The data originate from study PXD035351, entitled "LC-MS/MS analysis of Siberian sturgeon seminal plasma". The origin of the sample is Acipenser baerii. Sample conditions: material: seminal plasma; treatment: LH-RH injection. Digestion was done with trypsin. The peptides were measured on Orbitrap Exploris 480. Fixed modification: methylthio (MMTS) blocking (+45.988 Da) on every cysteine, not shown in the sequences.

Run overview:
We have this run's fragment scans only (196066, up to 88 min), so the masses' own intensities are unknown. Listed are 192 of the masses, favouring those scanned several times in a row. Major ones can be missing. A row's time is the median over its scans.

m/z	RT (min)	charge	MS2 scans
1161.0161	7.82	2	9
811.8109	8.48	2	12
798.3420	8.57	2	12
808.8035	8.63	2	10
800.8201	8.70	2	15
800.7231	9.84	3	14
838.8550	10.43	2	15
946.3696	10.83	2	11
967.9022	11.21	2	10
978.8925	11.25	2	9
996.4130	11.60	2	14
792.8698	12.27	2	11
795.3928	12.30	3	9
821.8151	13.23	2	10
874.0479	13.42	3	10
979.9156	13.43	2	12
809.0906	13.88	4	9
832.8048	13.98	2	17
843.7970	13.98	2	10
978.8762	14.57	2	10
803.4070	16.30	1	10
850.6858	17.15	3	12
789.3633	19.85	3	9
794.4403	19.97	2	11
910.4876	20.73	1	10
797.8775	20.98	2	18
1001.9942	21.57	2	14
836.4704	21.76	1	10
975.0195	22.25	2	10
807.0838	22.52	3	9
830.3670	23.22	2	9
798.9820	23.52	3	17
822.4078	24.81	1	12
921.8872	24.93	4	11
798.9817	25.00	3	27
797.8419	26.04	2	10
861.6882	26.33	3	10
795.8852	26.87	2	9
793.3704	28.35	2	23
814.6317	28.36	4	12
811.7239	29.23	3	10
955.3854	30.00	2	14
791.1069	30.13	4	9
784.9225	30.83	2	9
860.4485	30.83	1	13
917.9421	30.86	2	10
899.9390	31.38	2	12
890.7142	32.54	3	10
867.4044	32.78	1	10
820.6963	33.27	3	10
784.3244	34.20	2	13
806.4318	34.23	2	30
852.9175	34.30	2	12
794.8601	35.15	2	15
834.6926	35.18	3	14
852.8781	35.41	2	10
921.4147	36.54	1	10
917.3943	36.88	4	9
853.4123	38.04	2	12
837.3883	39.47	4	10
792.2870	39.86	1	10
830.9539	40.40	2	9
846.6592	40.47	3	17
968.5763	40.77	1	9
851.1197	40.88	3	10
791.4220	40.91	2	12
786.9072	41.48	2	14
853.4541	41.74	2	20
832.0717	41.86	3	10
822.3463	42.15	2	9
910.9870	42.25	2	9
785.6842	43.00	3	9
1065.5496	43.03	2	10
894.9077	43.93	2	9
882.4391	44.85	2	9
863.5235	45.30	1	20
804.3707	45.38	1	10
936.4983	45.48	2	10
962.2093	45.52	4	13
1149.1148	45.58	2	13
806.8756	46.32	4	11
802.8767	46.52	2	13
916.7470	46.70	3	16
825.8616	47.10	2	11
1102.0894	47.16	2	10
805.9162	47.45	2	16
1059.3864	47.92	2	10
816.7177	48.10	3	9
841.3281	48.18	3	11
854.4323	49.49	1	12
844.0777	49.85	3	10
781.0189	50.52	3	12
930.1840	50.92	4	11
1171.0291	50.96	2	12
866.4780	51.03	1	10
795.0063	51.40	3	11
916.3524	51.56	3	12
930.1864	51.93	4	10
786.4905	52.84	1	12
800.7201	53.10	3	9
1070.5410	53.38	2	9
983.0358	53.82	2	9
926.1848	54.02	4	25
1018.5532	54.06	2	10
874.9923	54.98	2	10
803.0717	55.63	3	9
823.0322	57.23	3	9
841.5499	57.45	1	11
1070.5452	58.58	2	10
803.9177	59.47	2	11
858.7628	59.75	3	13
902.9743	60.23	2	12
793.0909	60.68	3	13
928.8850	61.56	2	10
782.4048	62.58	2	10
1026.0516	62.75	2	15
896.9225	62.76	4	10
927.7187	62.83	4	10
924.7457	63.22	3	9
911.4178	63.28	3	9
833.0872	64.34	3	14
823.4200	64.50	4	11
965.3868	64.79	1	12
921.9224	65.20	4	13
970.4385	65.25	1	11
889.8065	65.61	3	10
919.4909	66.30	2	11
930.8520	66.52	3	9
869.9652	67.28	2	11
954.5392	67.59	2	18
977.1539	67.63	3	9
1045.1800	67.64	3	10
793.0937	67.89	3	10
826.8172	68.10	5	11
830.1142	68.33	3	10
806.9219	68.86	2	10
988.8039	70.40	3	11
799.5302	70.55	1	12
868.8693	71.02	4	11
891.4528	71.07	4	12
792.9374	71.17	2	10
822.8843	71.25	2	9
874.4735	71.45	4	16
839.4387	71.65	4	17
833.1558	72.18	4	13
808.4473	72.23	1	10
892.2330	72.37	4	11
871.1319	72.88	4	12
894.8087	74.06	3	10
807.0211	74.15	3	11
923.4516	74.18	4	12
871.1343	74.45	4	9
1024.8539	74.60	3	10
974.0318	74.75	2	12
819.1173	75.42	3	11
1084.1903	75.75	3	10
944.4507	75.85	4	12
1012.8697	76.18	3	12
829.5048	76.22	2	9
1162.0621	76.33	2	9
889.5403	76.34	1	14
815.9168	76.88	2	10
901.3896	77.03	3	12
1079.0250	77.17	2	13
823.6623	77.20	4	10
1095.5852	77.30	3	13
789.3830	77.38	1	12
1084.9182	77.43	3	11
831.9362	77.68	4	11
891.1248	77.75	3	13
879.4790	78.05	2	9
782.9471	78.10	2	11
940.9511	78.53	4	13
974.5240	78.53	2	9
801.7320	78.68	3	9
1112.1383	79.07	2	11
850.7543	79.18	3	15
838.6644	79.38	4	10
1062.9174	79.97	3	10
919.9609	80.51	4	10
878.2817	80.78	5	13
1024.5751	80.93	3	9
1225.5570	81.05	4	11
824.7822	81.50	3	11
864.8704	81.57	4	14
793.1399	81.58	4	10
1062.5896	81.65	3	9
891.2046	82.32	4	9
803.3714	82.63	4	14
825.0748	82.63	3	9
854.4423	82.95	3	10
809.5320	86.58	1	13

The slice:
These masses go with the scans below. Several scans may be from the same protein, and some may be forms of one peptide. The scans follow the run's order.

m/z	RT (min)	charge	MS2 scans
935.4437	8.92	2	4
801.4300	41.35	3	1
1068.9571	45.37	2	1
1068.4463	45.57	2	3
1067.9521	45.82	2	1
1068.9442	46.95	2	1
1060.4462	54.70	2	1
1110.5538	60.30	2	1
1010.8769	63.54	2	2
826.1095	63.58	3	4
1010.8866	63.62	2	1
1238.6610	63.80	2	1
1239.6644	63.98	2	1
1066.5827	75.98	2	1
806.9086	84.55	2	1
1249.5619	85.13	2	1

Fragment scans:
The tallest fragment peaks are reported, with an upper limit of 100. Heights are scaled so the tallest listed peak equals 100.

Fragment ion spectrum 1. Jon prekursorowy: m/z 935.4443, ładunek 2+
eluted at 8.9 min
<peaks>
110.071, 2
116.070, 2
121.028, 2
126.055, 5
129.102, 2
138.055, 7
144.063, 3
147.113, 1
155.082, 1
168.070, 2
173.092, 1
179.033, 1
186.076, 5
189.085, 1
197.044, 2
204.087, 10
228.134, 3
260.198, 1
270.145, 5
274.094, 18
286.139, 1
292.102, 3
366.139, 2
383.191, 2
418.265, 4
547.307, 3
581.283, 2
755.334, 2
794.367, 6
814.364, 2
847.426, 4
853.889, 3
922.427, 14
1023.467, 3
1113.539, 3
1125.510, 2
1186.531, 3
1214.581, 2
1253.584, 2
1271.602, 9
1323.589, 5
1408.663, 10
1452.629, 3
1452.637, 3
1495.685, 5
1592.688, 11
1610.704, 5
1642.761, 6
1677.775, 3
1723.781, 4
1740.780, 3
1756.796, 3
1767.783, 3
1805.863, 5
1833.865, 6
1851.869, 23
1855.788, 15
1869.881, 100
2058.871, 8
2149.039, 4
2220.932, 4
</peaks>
What each peak is: 147.113 is y1; 260.198 is y2; 418.265 is y4; 547.307 is y5; 847.426 is y7; 1113.539 is y9; 1214.581 is y10; 1271.602 is y11; 1408.663 is y12; 1495.685 is y13; 1642.761 is y14; 1756.796 is y15; 228.134 is b2; 1023.467 is b9; 1186.531 is b10; 1323.589 is b11; 1452.629 is b12; 755.334 is b13++; 1610.704 is b14; 1723.781 is b15; 129.102 is y1-H2O; 1253.584 is y11-H2O; 581.283 is b5-H2O; 1592.688 is b14-H2O; 853.889 is b15-NH3++; 1869.881 is precursor; 110.071 is Imm-H
Candidate: LNFSHGTHEYHEGTIK
Estimated confidence: 99%
Protein: Pyruvate kinase (EOD39_14395, A0A444UG02, Acipenser ruthenus)

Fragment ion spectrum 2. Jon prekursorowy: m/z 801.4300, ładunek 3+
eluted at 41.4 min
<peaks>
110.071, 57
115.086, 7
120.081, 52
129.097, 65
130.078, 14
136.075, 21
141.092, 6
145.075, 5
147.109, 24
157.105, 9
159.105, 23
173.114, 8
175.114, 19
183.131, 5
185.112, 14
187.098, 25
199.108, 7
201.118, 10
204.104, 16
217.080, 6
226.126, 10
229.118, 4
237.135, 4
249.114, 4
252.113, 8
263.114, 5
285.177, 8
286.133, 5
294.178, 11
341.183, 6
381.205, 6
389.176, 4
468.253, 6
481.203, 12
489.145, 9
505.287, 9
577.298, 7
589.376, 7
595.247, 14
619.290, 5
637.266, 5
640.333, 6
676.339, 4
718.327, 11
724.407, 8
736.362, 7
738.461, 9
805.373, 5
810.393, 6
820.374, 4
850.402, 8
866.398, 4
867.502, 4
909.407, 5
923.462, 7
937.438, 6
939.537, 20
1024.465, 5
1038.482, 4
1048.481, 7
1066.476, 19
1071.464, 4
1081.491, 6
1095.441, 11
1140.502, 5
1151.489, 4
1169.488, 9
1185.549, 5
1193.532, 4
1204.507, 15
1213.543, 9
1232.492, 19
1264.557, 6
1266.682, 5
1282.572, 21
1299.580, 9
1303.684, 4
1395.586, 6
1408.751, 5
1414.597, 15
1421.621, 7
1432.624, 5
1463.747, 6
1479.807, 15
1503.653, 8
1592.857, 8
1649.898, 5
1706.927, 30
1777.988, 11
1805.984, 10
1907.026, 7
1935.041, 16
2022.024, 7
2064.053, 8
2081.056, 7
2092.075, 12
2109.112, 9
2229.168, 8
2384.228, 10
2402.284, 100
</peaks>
What each peak is: 294.178 is y2; 468.253 is y4; 810.393 is y8; 1463.747 is y15; 939.537 is b8; 1266.682 is b11; 1408.751 is b13; 1479.807 is b14; 1592.857 is b15; 1649.898 is b16; 1706.927 is b17; 1805.984 is b18; 1935.041 is b19; 2022.024 is b20; 2109.112 is b21; 736.362 is y7-NH3; 2229.168 is y22-NH3; 2092.075 is b21-NH3; 1777.988 is a18; 1907.026 is a19; 120.081 is Imm-F
Candidate: RLSPLTRDPTEAAAIGGVESSFK
Estimated confidence: 99%
Protein: Pyruvate kinase (EOD39_14395, A0A444UG02, Acipenser ruthenus)

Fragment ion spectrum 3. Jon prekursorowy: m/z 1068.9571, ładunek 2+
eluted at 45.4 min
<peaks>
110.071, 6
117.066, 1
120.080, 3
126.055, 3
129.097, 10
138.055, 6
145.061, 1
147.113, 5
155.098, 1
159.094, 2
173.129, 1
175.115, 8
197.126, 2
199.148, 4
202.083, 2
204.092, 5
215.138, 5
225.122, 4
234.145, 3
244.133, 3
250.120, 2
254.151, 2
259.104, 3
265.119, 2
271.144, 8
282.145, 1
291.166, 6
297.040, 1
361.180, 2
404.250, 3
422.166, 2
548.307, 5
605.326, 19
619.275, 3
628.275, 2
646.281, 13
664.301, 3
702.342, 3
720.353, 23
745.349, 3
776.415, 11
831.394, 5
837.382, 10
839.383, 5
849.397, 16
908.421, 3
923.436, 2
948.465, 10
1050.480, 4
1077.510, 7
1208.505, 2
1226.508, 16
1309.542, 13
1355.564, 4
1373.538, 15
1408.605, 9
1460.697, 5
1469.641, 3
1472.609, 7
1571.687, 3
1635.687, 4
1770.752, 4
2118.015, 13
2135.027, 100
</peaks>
What each peak is: 147.113 is y1; 234.145 is y2; 291.166 is y3; 404.250 is y4; 548.307 is y6; 605.326 is y7; 720.353 is y8; 849.397 is y9; 948.465 is y10; 1077.510 is y11; 1226.508 is y12; 1373.538 is y13; 1472.609 is y14; 1635.687 is y15; 664.301 is b6; 702.342 is y8-H2O; 831.394 is y9-H2O; 1208.505 is y12-H2O; 1309.542 is y13-CH4SO; 1408.605 is y14-CH4SO; 225.122 is b2-H2O; 282.145 is b3-H2O; 646.281 is b6-H2O; 745.349 is b7-H2O; 215.138 is a2; 202.083 is int GGS; 259.104 is int GSN; 422.166 is int GSNY
Candidate: ELGSNYVM[Oxidation]CEVEN[Deamidated]GGSLGSK picked at isotope +1
Estimated confidence: 90%
Protein: Pyruvate kinase (EOD39_14395, A0A444UG02, Acipenser ruthenus)

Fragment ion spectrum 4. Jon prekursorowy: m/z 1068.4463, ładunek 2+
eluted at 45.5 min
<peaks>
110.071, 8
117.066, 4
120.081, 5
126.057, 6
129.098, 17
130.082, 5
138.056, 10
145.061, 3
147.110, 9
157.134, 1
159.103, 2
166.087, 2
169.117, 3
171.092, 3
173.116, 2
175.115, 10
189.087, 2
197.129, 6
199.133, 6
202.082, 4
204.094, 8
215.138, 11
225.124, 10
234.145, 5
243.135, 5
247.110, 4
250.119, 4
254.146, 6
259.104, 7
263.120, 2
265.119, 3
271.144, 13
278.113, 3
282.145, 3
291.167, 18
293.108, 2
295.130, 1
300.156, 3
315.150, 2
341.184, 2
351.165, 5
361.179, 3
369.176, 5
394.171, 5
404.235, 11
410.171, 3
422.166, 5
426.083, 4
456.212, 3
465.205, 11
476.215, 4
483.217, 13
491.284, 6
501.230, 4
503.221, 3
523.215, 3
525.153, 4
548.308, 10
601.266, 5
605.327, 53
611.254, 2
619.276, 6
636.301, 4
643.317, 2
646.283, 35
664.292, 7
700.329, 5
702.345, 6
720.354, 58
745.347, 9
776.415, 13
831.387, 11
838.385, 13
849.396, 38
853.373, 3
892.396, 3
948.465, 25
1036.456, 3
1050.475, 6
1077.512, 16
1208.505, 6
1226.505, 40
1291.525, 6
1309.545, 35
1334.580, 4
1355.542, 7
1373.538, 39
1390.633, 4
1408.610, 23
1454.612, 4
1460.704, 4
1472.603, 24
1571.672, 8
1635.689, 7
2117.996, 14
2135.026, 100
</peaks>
What each peak is: 147.110 is y1; 234.145 is y2; 291.167 is y3; 491.284 is y5; 548.308 is y6; 605.327 is y7; 720.354 is y8; 849.396 is y9; 948.465 is y10; 1077.512 is y11; 1226.505 is y12; 1373.538 is y13; 1472.603 is y14; 1635.689 is y15; 243.135 is b2; 300.156 is b3; 501.230 is b5; 664.292 is b6; 702.345 is y8-H2O; 831.387 is y9-H2O; 1208.505 is y12-H2O; 1309.545 is y13-CH4SO; 1355.542 is y13-H2O; 1408.610 is y14-CH4SO; 1454.612 is y14-H2O; 1571.672 is y15-CH4SO; 225.124 is b2-H2O; 282.145 is b3-H2O; 369.176 is b4-H2O; 483.217 is b5-H2O; 646.283 is b6-H2O; 745.347 is b7-H2O; 892.396 is b8-H2O; 215.138 is a2; 636.301 is a6; 1036.456 is precursor-CH4SO++; 117.066 is int GS-CO; 145.061 is int GS; 202.082 is int SN; 247.110 is int VM[Oxidation]; 250.119 is int NY-CO; 259.104 is int GSN; 278.113 is int NY; 422.166 is int GSNY; 426.083 is int M[Oxidation]CE; 525.153 is int VM[Oxidation]CE
Candidate: ELGSNYVM[Oxidation]CEVEN[Deamidated]GGSLGSK
Estimated confidence: 99%
Protein: Pyruvate kinase (EOD39_14395, A0A444UG02, Acipenser ruthenus)

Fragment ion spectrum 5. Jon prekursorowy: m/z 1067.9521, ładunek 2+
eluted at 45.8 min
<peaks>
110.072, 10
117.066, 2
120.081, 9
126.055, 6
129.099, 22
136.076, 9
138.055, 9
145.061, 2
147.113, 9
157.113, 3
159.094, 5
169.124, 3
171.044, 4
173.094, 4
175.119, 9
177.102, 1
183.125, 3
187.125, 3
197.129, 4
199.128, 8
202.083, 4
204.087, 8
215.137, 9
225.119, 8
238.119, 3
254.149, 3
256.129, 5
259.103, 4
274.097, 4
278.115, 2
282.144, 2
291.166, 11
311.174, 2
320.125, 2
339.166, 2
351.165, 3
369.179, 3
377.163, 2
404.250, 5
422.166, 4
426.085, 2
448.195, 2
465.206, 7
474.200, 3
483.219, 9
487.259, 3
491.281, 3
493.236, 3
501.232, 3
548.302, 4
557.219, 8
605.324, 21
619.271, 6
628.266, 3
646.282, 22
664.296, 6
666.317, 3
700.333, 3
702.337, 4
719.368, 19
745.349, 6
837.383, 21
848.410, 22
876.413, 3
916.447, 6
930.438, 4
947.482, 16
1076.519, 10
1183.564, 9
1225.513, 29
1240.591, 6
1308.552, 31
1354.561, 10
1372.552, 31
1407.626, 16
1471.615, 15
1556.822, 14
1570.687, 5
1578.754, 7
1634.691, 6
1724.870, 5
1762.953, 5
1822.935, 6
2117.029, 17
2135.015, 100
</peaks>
Against scan 4, the neutral mass is about 0.99 Da lighter. Recurring here: that scan's b5, b6, y1, y3, y5, y6 and y7. Shifted by that mass: scan 4's y8 to 719.368, y9 to 848.410, y10 to 947.482, y11 to 1076.519, y12 to 1225.513.
What each peak is: 147.113 is y1; 291.166 is y3; 404.250 is y4; 491.281 is y5; 548.302 is y6; 605.324 is y7; 719.368 is y8; 848.410 is y9; 947.482 is y10; 1076.519 is y11; 1225.513 is y12; 1372.552 is y13; 1471.615 is y14; 1634.691 is y15; 501.232 is b5; 664.296 is b6; 702.337 is y8-NH3; 1308.552 is y13-CH4SO; 1407.626 is y14-CH4SO; 1570.687 is y15-CH4SO; 282.144 is b3-H2O; 369.179 is b4-H2O; 483.219 is b5-H2O; 646.282 is b6-H2O; 745.349 is b7-H2O; 215.137 is a2; 202.083 is int GGS; 259.103 is int GSN; 422.166 is int GSNY; 426.085 is int M[Oxidation]CE; 136.076 is Imm-Y
Candidate: ELGSNYVM[Oxidation]CEVENGGSLGSK
Estimated confidence: 99%
Protein: Pyruvate kinase (EOD39_14395, A0A444UG02, Acipenser ruthenus)

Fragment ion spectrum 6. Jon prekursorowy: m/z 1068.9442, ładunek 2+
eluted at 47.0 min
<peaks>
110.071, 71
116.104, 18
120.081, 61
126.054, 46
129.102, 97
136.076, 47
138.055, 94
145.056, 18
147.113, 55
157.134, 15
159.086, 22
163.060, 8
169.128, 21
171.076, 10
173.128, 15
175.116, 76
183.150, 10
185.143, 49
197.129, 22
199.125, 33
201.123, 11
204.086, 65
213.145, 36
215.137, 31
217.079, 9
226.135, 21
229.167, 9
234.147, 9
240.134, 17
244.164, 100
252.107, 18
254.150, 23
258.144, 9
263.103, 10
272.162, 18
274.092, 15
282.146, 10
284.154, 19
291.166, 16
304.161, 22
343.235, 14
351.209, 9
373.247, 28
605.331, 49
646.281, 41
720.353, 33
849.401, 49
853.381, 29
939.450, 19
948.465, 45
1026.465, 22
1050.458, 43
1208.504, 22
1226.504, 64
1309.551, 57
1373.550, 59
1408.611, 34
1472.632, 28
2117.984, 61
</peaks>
What each peak is: 147.113 is y1; 234.147 is y2; 291.166 is y3; 605.331 is y7; 720.353 is y8; 849.401 is y9; 948.465 is y10; 1226.504 is y12; 1373.550 is y13; 1472.632 is y14; 129.102 is y1-H2O; 1208.504 is y12-H2O; 1309.551 is y13-CH4SO; 1408.611 is y14-CH4SO; 282.146 is b3-H2O; 646.281 is b6-H2O; 215.137 is a2; 272.162 is a3; 240.134 is int LGS-H2O; 258.144 is int LGS; 136.076 is Imm-Y
Candidate: ELGSNYVM[Oxidation]CEVEN[Deamidated]GGSLGSK picked at isotope +1
Estimated confidence: 70%
Competing matches: ELGSN[Deamidated]YVM[Oxidation]CEVEN[Deamidated]GGSLGSK - 15%
The extra dalton could be deamidation or an isotope peak.
Protein: Pyruvate kinase (EOD39_14395, A0A444UG02, Acipenser ruthenus)

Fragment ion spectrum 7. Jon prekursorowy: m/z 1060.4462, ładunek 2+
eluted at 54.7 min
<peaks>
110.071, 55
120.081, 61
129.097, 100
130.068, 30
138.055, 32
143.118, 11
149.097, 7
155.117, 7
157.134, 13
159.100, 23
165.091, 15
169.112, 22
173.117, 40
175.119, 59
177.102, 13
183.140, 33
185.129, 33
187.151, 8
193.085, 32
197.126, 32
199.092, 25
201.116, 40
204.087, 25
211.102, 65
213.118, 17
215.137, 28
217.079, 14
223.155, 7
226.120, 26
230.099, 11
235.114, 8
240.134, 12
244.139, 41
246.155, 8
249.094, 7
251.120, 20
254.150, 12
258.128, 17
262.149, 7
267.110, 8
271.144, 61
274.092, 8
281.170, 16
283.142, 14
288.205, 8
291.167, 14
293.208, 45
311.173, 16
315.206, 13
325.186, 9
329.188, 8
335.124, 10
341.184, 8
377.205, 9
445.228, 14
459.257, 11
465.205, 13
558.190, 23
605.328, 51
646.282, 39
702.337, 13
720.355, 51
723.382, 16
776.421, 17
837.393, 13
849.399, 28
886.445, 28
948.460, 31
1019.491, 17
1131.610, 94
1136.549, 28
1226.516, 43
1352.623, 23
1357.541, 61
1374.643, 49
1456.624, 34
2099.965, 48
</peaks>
Compared with scan 4, this peptide measures about 16.00 Da lighter. The peaks in common include scan 4's y3, y7, y8, y9, y10 and y12. Shifted by that mass: that scan's y13 to 1357.541, y14 to 1456.624.
What each peak is: 291.167 is y3; 605.328 is y7; 720.355 is y8; 849.399 is y9; 948.460 is y10; 1226.516 is y12; 1357.541 is y13; 1456.624 is y14; 702.337 is y8-H2O; 646.282 is b6-H2O; 215.137 is a2
Candidate: ELGSNYVMCEVEN[Deamidated]GGSLGSK
Estimated confidence: 90%
Protein: Pyruvate kinase (EOD39_14395, A0A444UG02, Acipenser ruthenus)

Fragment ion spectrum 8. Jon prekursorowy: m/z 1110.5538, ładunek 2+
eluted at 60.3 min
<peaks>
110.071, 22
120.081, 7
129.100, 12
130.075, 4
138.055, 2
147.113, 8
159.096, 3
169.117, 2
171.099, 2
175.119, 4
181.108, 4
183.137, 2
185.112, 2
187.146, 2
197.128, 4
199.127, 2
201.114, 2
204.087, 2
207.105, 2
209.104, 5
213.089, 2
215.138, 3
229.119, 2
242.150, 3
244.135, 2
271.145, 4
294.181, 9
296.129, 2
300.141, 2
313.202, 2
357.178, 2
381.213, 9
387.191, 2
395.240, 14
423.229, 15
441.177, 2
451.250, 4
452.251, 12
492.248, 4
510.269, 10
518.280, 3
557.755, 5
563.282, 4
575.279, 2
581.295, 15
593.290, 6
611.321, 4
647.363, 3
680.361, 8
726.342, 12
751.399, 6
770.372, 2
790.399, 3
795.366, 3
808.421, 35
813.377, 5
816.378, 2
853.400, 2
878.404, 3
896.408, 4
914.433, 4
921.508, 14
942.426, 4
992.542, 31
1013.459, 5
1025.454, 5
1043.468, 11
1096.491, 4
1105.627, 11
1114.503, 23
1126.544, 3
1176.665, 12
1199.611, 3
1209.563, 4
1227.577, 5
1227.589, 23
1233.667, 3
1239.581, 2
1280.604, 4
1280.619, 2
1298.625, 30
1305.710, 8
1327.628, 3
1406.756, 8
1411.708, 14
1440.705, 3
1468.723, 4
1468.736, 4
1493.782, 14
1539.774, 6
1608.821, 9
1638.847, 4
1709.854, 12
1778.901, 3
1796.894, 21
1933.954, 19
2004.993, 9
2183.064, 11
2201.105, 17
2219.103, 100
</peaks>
What each peak is: 147.113 is y1; 294.181 is y2; 381.213 is y3; 452.251 is y4; 581.295 is y5; 680.361 is y6; 751.399 is y7; 808.421 is y8; 921.508 is y9; 992.542 is y10; 1105.627 is y11; 1176.665 is y12; 1305.710 is y13; 1406.756 is y14; 1493.782 is y15; 1608.821 is y16; 1709.854 is y17; 1796.894 is y18; 1933.954 is y19; 2004.993 is y20; 215.138 is b2; 510.269 is b5; 611.321 is b6; 726.342 is b7; 813.377 is b8; 914.433 is b9; 1043.468 is b10; 1114.503 is b11; 557.755 is b11++; 1227.589 is b12; 1298.625 is b13; 1411.708 is b14; 1468.723 is b15; 1539.774 is b16; 1638.847 is b17; 563.282 is y5-H2O; 1778.901 is y18-H2O; 197.128 is b2-H2O; 795.366 is b8-H2O; 896.408 is b9-H2O; 1025.454 is b10-H2O; 1096.491 is b11-H2O; 1280.619 is b13-H2O; 187.146 is a2; 181.108 is int AH-CO; 209.104 is int AH; 229.119 is int VE; 242.150 is int AIG; 357.178 is int GAVE; 387.191 is int VEAS; 441.177 is int HSTD; 110.071 is Imm-H; 120.081 is Imm-F
Candidate: ITAHSTDSTEAIAIGAVEASFK picked at isotope +1
Estimated confidence: 99%
Protein: Pyruvate kinase (EOD39_14395, A0A444UG02, Acipenser ruthenus)

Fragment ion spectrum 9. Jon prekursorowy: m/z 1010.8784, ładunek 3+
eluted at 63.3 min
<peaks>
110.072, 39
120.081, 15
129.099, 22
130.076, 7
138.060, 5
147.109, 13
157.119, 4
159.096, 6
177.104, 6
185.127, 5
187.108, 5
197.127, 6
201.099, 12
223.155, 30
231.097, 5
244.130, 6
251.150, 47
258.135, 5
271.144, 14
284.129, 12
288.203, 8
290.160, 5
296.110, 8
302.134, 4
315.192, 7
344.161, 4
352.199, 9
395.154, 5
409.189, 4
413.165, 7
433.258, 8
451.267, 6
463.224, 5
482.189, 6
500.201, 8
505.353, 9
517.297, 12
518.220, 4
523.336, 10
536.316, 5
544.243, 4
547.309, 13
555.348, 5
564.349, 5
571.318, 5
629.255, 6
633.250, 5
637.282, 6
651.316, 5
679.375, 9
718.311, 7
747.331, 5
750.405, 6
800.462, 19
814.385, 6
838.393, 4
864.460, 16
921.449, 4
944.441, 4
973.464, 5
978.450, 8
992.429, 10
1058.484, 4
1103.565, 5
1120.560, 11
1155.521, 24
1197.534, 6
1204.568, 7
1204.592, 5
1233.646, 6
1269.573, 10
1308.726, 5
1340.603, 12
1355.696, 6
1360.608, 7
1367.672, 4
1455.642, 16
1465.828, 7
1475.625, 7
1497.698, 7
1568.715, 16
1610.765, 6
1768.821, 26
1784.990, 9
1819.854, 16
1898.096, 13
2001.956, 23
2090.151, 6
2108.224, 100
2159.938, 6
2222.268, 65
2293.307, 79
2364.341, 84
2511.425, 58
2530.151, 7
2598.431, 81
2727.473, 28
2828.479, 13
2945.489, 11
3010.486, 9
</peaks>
What each peak is: 288.203 is y2; 571.318 is y5; 800.462 is y7; 1465.828 is y14; 1784.990 is y16; 1898.096 is y17; 2108.224 is y19; 2222.268 is y20; 2293.307 is y21; 2364.341 is y22; 2511.425 is y23; 2598.431 is y24; 2727.473 is y25; 302.134 is b3; 413.165 is b4-H2O; 500.201 is b5-H2O; 718.311 is b7-H2O; 185.127 is int AL; 197.127 is int PV; 231.097 is int TE; 433.258 is int LYR; 120.081 is Imm-F
Candidate: EATESFAANPILYRPVAVALDTKGPEIR picked at isotope +2
Estimated confidence: 99%
Protein: Pyruvate kinase (EOD39_14395, A0A444UG02, Acipenser ruthenus)

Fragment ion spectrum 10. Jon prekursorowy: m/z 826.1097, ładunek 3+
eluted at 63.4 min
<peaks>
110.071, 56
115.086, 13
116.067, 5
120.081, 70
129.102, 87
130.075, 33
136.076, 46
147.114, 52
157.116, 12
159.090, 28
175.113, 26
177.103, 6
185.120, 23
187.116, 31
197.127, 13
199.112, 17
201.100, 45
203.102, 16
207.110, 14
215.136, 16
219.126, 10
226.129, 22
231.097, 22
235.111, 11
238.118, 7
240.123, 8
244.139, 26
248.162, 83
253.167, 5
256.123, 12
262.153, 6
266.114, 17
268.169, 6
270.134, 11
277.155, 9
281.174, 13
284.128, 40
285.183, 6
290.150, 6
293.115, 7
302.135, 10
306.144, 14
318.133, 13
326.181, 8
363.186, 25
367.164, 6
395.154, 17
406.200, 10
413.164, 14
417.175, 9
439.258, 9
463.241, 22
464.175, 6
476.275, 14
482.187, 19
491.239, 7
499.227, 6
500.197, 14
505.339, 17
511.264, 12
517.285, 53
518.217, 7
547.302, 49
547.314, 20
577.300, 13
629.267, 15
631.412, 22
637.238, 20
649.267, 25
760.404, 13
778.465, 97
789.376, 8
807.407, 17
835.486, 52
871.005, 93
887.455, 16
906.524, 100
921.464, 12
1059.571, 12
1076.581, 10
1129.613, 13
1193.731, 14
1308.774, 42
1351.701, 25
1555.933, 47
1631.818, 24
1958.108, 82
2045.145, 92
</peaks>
What each peak is: 147.114 is y1; 248.162 is y2; 363.186 is y3; 476.275 is y4; 547.314 is y5; 1555.933 is y14; 778.465 is y14++; 835.486 is y15++; 871.005 is y16++; 906.524 is y17++; 302.135 is b3; 518.217 is b5; 129.102 is y1-H2O; 1129.613 is y21-H2O++; 284.128 is b3-H2O; 413.164 is b4-H2O; 500.197 is b5-H2O; 268.169 is int PVA; 290.150 is int FAA; 306.144 is int SFA; 318.133 is int TES; 120.081 is Imm-F; 136.076 is Imm-Y
Candidate: EATESFAANPILYRPVAVALDTK
Estimated confidence: 99%
Protein: Pyruvate kinase (EOD39_14395, A0A444UG02, Acipenser ruthenus)

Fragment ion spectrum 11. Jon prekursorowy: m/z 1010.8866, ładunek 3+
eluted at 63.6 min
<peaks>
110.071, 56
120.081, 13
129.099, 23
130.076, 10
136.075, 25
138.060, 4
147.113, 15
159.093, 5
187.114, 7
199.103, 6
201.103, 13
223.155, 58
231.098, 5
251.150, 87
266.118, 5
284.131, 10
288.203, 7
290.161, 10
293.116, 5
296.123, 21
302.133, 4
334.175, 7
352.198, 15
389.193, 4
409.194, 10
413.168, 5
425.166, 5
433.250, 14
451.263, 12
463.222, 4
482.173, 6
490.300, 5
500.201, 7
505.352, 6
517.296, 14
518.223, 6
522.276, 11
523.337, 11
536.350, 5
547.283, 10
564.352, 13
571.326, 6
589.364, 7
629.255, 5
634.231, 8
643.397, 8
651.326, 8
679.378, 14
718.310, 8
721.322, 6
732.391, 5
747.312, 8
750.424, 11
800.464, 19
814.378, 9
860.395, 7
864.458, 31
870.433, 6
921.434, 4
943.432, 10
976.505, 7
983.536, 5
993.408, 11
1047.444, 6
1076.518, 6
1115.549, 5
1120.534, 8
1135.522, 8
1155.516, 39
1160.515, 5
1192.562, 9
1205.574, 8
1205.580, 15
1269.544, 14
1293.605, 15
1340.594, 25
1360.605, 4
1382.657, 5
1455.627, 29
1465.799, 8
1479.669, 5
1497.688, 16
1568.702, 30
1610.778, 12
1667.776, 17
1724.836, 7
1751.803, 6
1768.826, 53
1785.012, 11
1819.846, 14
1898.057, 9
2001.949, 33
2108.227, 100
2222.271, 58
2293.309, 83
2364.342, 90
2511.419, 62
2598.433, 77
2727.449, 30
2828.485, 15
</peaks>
What each peak is: 288.203 is y2; 571.326 is y5; 800.464 is y7; 1785.012 is y16; 1898.057 is y17; 2108.227 is y19; 2222.271 is y20; 2293.309 is y21; 2364.342 is y22; 2511.419 is y23; 2598.433 is y24; 2727.449 is y25; 2828.485 is y26; 302.133 is b3; 413.168 is b4-H2O; 500.201 is b5-H2O; 718.310 is b7-H2O; 643.397 is int PILYR; 120.081 is Imm-F; 136.075 is Imm-Y
Candidate: EATESFAANPILYRPVAVALDTKGPEIR picked at isotope +2
Estimated confidence: 90%
Protein: Pyruvate kinase (EOD39_14395, A0A444UG02, Acipenser ruthenus)

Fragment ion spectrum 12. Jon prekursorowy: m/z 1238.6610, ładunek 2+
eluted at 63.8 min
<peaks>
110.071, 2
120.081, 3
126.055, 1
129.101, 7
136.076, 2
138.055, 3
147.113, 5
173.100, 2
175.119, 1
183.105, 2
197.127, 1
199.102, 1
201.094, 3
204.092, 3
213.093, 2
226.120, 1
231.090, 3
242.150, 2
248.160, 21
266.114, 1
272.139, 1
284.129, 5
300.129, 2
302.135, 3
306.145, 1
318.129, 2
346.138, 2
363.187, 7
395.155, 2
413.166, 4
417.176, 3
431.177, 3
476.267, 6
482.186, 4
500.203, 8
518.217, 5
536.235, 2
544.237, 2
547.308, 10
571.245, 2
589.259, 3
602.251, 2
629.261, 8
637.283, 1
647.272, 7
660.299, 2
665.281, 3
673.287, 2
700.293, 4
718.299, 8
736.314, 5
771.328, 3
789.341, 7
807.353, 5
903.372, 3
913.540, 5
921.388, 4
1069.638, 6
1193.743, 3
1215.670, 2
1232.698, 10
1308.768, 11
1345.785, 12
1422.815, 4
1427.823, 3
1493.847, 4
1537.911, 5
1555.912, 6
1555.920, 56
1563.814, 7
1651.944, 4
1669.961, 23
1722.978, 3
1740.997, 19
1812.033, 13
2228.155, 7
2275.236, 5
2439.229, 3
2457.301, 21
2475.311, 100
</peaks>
The same neutral mass as scan 10, at another charge and at about the same time. The peaks in common include scan 10's b3, y1, y2, y3, y4, y5 and y14.
What each peak is: 147.113 is y1; 248.160 is y2; 363.187 is y3; 476.267 is y4; 547.308 is y5; 913.540 is y9; 1069.638 is y10; 1232.698 is y11; 1345.785 is y12; 1555.920 is y14; 1669.961 is y15; 1740.997 is y16; 1812.033 is y17; 302.135 is b3; 431.177 is b4; 665.281 is b6; 736.314 is b7; 807.353 is b8; 921.388 is b9; 129.101 is y1-H2O; 1215.670 is y11-NH3; 1537.911 is y14-H2O; 1651.944 is y15-H2O; 1722.978 is y16-H2O; 413.166 is b4-H2O; 500.203 is b5-H2O; 647.272 is b6-H2O; 718.299 is b7-H2O; 789.341 is b8-H2O; 637.283 is a6; 197.127 is int PV; 242.150 is int AVA; 306.145 is int SFA; 318.129 is int TES; 120.081 is Imm-F; 136.076 is Imm-Y
Candidate: EATESFAANPILYRPVAVALDTK
Estimated confidence: 99%
Protein: Pyruvate kinase (EOD39_14395, A0A444UG02, Acipenser ruthenus)

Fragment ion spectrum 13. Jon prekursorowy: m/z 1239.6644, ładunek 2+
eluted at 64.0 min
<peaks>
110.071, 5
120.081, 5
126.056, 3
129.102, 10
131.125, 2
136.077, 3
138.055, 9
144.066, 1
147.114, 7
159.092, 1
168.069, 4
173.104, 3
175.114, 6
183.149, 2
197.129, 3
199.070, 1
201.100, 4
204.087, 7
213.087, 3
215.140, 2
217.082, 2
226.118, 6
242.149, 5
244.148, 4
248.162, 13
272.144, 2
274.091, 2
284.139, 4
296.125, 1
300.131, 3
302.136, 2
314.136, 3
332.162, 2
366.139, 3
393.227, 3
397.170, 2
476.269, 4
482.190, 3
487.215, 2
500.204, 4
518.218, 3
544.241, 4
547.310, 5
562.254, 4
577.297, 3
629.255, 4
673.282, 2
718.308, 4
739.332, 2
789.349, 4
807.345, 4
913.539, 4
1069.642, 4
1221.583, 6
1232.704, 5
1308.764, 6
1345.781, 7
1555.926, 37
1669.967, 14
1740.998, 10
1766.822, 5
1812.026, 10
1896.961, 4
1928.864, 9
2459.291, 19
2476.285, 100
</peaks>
What each peak is: 147.114 is y1; 248.162 is y2; 476.269 is y4; 547.310 is y5; 913.539 is y9; 1069.642 is y10; 1232.704 is y11; 1345.781 is y12; 1555.926 is y14; 1669.967 is y15; 1740.998 is y16; 1812.026 is y17; 302.136 is b3; 518.218 is b5; 807.345 is b8; 129.102 is y1-H2O; 500.204 is b5-H2O; 718.308 is b7-H2O; 789.349 is b8-H2O; 242.149 is int AVA; 120.081 is Imm-F; 136.077 is Imm-Y
Candidate: EATESFAANPILYRPVAVALDTK picked at isotope +2
Estimated confidence: 99%
Protein: Pyruvate kinase (EOD39_14395, A0A444UG02, Acipenser ruthenus)

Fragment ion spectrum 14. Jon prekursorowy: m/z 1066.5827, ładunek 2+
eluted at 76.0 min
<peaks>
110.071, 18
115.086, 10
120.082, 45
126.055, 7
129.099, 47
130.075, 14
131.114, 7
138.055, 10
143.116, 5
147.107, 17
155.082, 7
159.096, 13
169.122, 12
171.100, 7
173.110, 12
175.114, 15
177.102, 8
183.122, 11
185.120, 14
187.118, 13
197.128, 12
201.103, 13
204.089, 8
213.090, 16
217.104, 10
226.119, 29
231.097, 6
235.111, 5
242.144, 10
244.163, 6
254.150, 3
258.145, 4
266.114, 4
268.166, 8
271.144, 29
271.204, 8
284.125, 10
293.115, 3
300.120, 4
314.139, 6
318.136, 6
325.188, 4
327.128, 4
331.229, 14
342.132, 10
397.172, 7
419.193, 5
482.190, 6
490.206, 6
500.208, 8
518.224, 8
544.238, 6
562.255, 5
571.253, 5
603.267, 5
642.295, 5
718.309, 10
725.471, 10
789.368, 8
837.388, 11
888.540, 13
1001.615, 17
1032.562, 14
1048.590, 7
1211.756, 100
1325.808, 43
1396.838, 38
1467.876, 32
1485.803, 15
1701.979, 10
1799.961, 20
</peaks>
Relative to scan 12, the neutral mass is about 344.16 Da lighter. Shifted by that mass: scan 12's y10 to 725.471 (y7 here), y11 to 888.540 (y8 here), y12 to 1001.615 (y9 here), y14 to 1211.756 (y11 here), y15 to 1325.808 (y12 here).
What each peak is: 725.471 is y7; 888.540 is y8; 1001.615 is y9; 1211.756 is y11; 1325.808 is y12; 1396.838 is y13; 1467.876 is y14; 1701.979 is y16; 284.125 is b3-H2O; 718.309 is b7-H2O; 268.166 is int PVA; 325.188 is int NPI; 120.082 is Imm-F
Candidate: EATESFAANPILYRPVAVAL
Estimated confidence: 90%
Protein: Pyruvate kinase (EOD39_14395, A0A444UG02, Acipenser ruthenus)

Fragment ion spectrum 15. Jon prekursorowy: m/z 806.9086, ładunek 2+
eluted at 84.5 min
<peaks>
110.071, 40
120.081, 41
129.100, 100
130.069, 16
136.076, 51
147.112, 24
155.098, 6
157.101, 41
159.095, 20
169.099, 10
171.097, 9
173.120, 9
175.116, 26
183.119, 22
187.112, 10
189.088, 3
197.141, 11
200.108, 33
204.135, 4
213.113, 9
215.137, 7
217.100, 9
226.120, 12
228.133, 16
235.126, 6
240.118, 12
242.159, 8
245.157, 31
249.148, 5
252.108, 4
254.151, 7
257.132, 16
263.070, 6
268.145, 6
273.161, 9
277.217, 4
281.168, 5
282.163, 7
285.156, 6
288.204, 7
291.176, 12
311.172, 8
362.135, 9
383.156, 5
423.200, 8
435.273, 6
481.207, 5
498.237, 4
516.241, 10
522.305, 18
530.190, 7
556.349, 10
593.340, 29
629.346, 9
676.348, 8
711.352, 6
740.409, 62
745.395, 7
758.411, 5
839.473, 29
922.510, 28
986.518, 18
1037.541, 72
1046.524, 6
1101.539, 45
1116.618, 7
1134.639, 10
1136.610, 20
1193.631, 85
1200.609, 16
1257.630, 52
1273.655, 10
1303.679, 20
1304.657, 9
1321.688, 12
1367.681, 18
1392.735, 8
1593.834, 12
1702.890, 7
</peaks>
What each peak is: 175.116 is y1; 288.204 is y2; 435.273 is y3; 522.305 is y4; 593.340 is y5; 740.409 is y6; 839.473 is y7; 986.518 is y8; 1101.539 is y9; 1200.609 is y10; 1257.630 is y11; 228.133 is b3; 922.510 is y8-CH4SO; 1037.541 is y9-CH4SO; 1136.610 is y10-CH4SO; 1193.631 is y11-CH4SO; 1321.688 is y12-CH4SO; 1367.681 is y12-H2O; 1392.735 is y13-CH4SO; 129.100 is a2; 285.156 is int QGV; 362.135 is int VDM[Oxidation]; 120.081 is Imm-F
Candidate: GVAQGVDM[Oxidation]VFASFIR
Estimated confidence: 99%
Protein: Pyruvate kinase (EOD39_14395, A0A444UG02, Acipenser ruthenus)

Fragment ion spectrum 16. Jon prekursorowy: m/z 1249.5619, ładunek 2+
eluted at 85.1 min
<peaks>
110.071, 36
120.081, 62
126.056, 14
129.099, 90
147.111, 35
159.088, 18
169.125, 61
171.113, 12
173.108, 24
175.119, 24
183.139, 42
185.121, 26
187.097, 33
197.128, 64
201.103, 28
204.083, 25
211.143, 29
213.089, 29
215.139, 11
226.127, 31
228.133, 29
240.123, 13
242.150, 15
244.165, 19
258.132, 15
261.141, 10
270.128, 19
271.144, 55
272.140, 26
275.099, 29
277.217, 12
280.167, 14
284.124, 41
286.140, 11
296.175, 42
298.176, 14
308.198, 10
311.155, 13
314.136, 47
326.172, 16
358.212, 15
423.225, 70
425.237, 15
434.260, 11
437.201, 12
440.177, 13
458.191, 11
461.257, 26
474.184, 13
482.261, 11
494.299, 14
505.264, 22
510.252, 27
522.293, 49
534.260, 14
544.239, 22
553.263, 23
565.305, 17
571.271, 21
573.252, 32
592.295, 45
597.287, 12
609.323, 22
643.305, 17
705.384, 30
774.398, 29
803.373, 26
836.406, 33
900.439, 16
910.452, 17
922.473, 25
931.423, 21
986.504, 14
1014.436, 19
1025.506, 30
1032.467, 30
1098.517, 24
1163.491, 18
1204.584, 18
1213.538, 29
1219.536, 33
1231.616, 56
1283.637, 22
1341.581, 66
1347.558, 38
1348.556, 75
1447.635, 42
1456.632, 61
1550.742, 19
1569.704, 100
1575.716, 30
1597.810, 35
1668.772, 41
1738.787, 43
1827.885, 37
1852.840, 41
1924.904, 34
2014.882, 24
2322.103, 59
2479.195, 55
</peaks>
What each peak is: 147.111 is y1; 505.264 is y5; 592.295 is y6; 705.384 is y7; 836.406 is y8; 1098.517 is y10; 1213.538 is y11; 1341.581 is y13; 1456.632 is y14; 1569.704 is y15; 1668.772 is y16; 1924.904 is y19; 474.184 is b5; 573.252 is b6
Candidate: AEASDVANAVLDGADCIMLSGETAK picked at isotope +1
Estimated confidence: 85%
Competing matches: AEASDVAN[Deamidated]AVLDGADCIMLSGETAK - 15%
The extra dalton could be deamidation or an isotope peak.
Protein: Pyruvate kinase (EOD39_14395, A0A444UG02, Acipenser ruthenus)

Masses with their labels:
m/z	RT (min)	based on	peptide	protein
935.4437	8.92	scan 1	LNFSHGTHEYHEGTIK	Pyruvate kinase (A0A444UG02)
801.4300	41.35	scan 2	RLSPLTRDPTEAAAIGGVESSFK	Pyruvate kinase (A0A444UG02)
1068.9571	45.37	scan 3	ELGSNYVM[Oxidation]CEVEN[Deamidated]GGSLGSK picked at isotope +1	Pyruvate kinase (A0A444UG02)
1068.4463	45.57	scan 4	ELGSNYVM[Oxidation]CEVEN[Deamidated]GGSLGSK	Pyruvate kinase (A0A444UG02)
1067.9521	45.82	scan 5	ELGSNYVM[Oxidation]CEVENGGSLGSK	Pyruvate kinase (A0A444UG02)
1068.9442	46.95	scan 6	ELGSNYVM[Oxidation]CEVEN[Deamidated]GGSLGSK picked at isotope +1 (uncertain)	Pyruvate kinase (A0A444UG02)
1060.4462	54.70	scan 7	ELGSNYVMCEVEN[Deamidated]GGSLGSK	Pyruvate kinase (A0A444UG02)
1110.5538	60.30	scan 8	ITAHSTDSTEAIAIGAVEASFK picked at isotope +1	Pyruvate kinase (A0A444UG02)
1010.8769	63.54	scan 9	EATESFAANPILYRPVAVALDTKGPEIR picked at isotope +2	Pyruvate kinase (A0A444UG02)
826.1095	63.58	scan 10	EATESFAANPILYRPVAVALDTK	Pyruvate kinase (A0A444UG02)
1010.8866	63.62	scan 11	EATESFAANPILYRPVAVALDTKGPEIR picked at isotope +2	Pyruvate kinase (A0A444UG02)
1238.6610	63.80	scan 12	EATESFAANPILYRPVAVALDTK	Pyruvate kinase (A0A444UG02)
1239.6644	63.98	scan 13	EATESFAANPILYRPVAVALDTK picked at isotope +2	Pyruvate kinase (A0A444UG02)
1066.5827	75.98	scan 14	EATESFAANPILYRPVAVAL	Pyruvate kinase (A0A444UG02)
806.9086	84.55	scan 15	GVAQGVDM[Oxidation]VFASFIR	Pyruvate kinase (A0A444UG02)
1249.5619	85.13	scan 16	AEASDVANAVLDGADCIMLSGETAK picked at isotope +1	Pyruvate kinase (A0A444UG02)

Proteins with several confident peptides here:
- Scans 1, 2, 3, 4, 5, 6, 7, 8, 9, 10, 11, 12, 13, 14, 15 and 16: 9 peptides of Pyruvate kinase (EOD39_14395, A0A444UG02, Acipenser ruthenus). These scans cover residues 77-92, 96-123, 162-181, 207-221, 318-342, 376-397 and 419-441 of its 550 residues.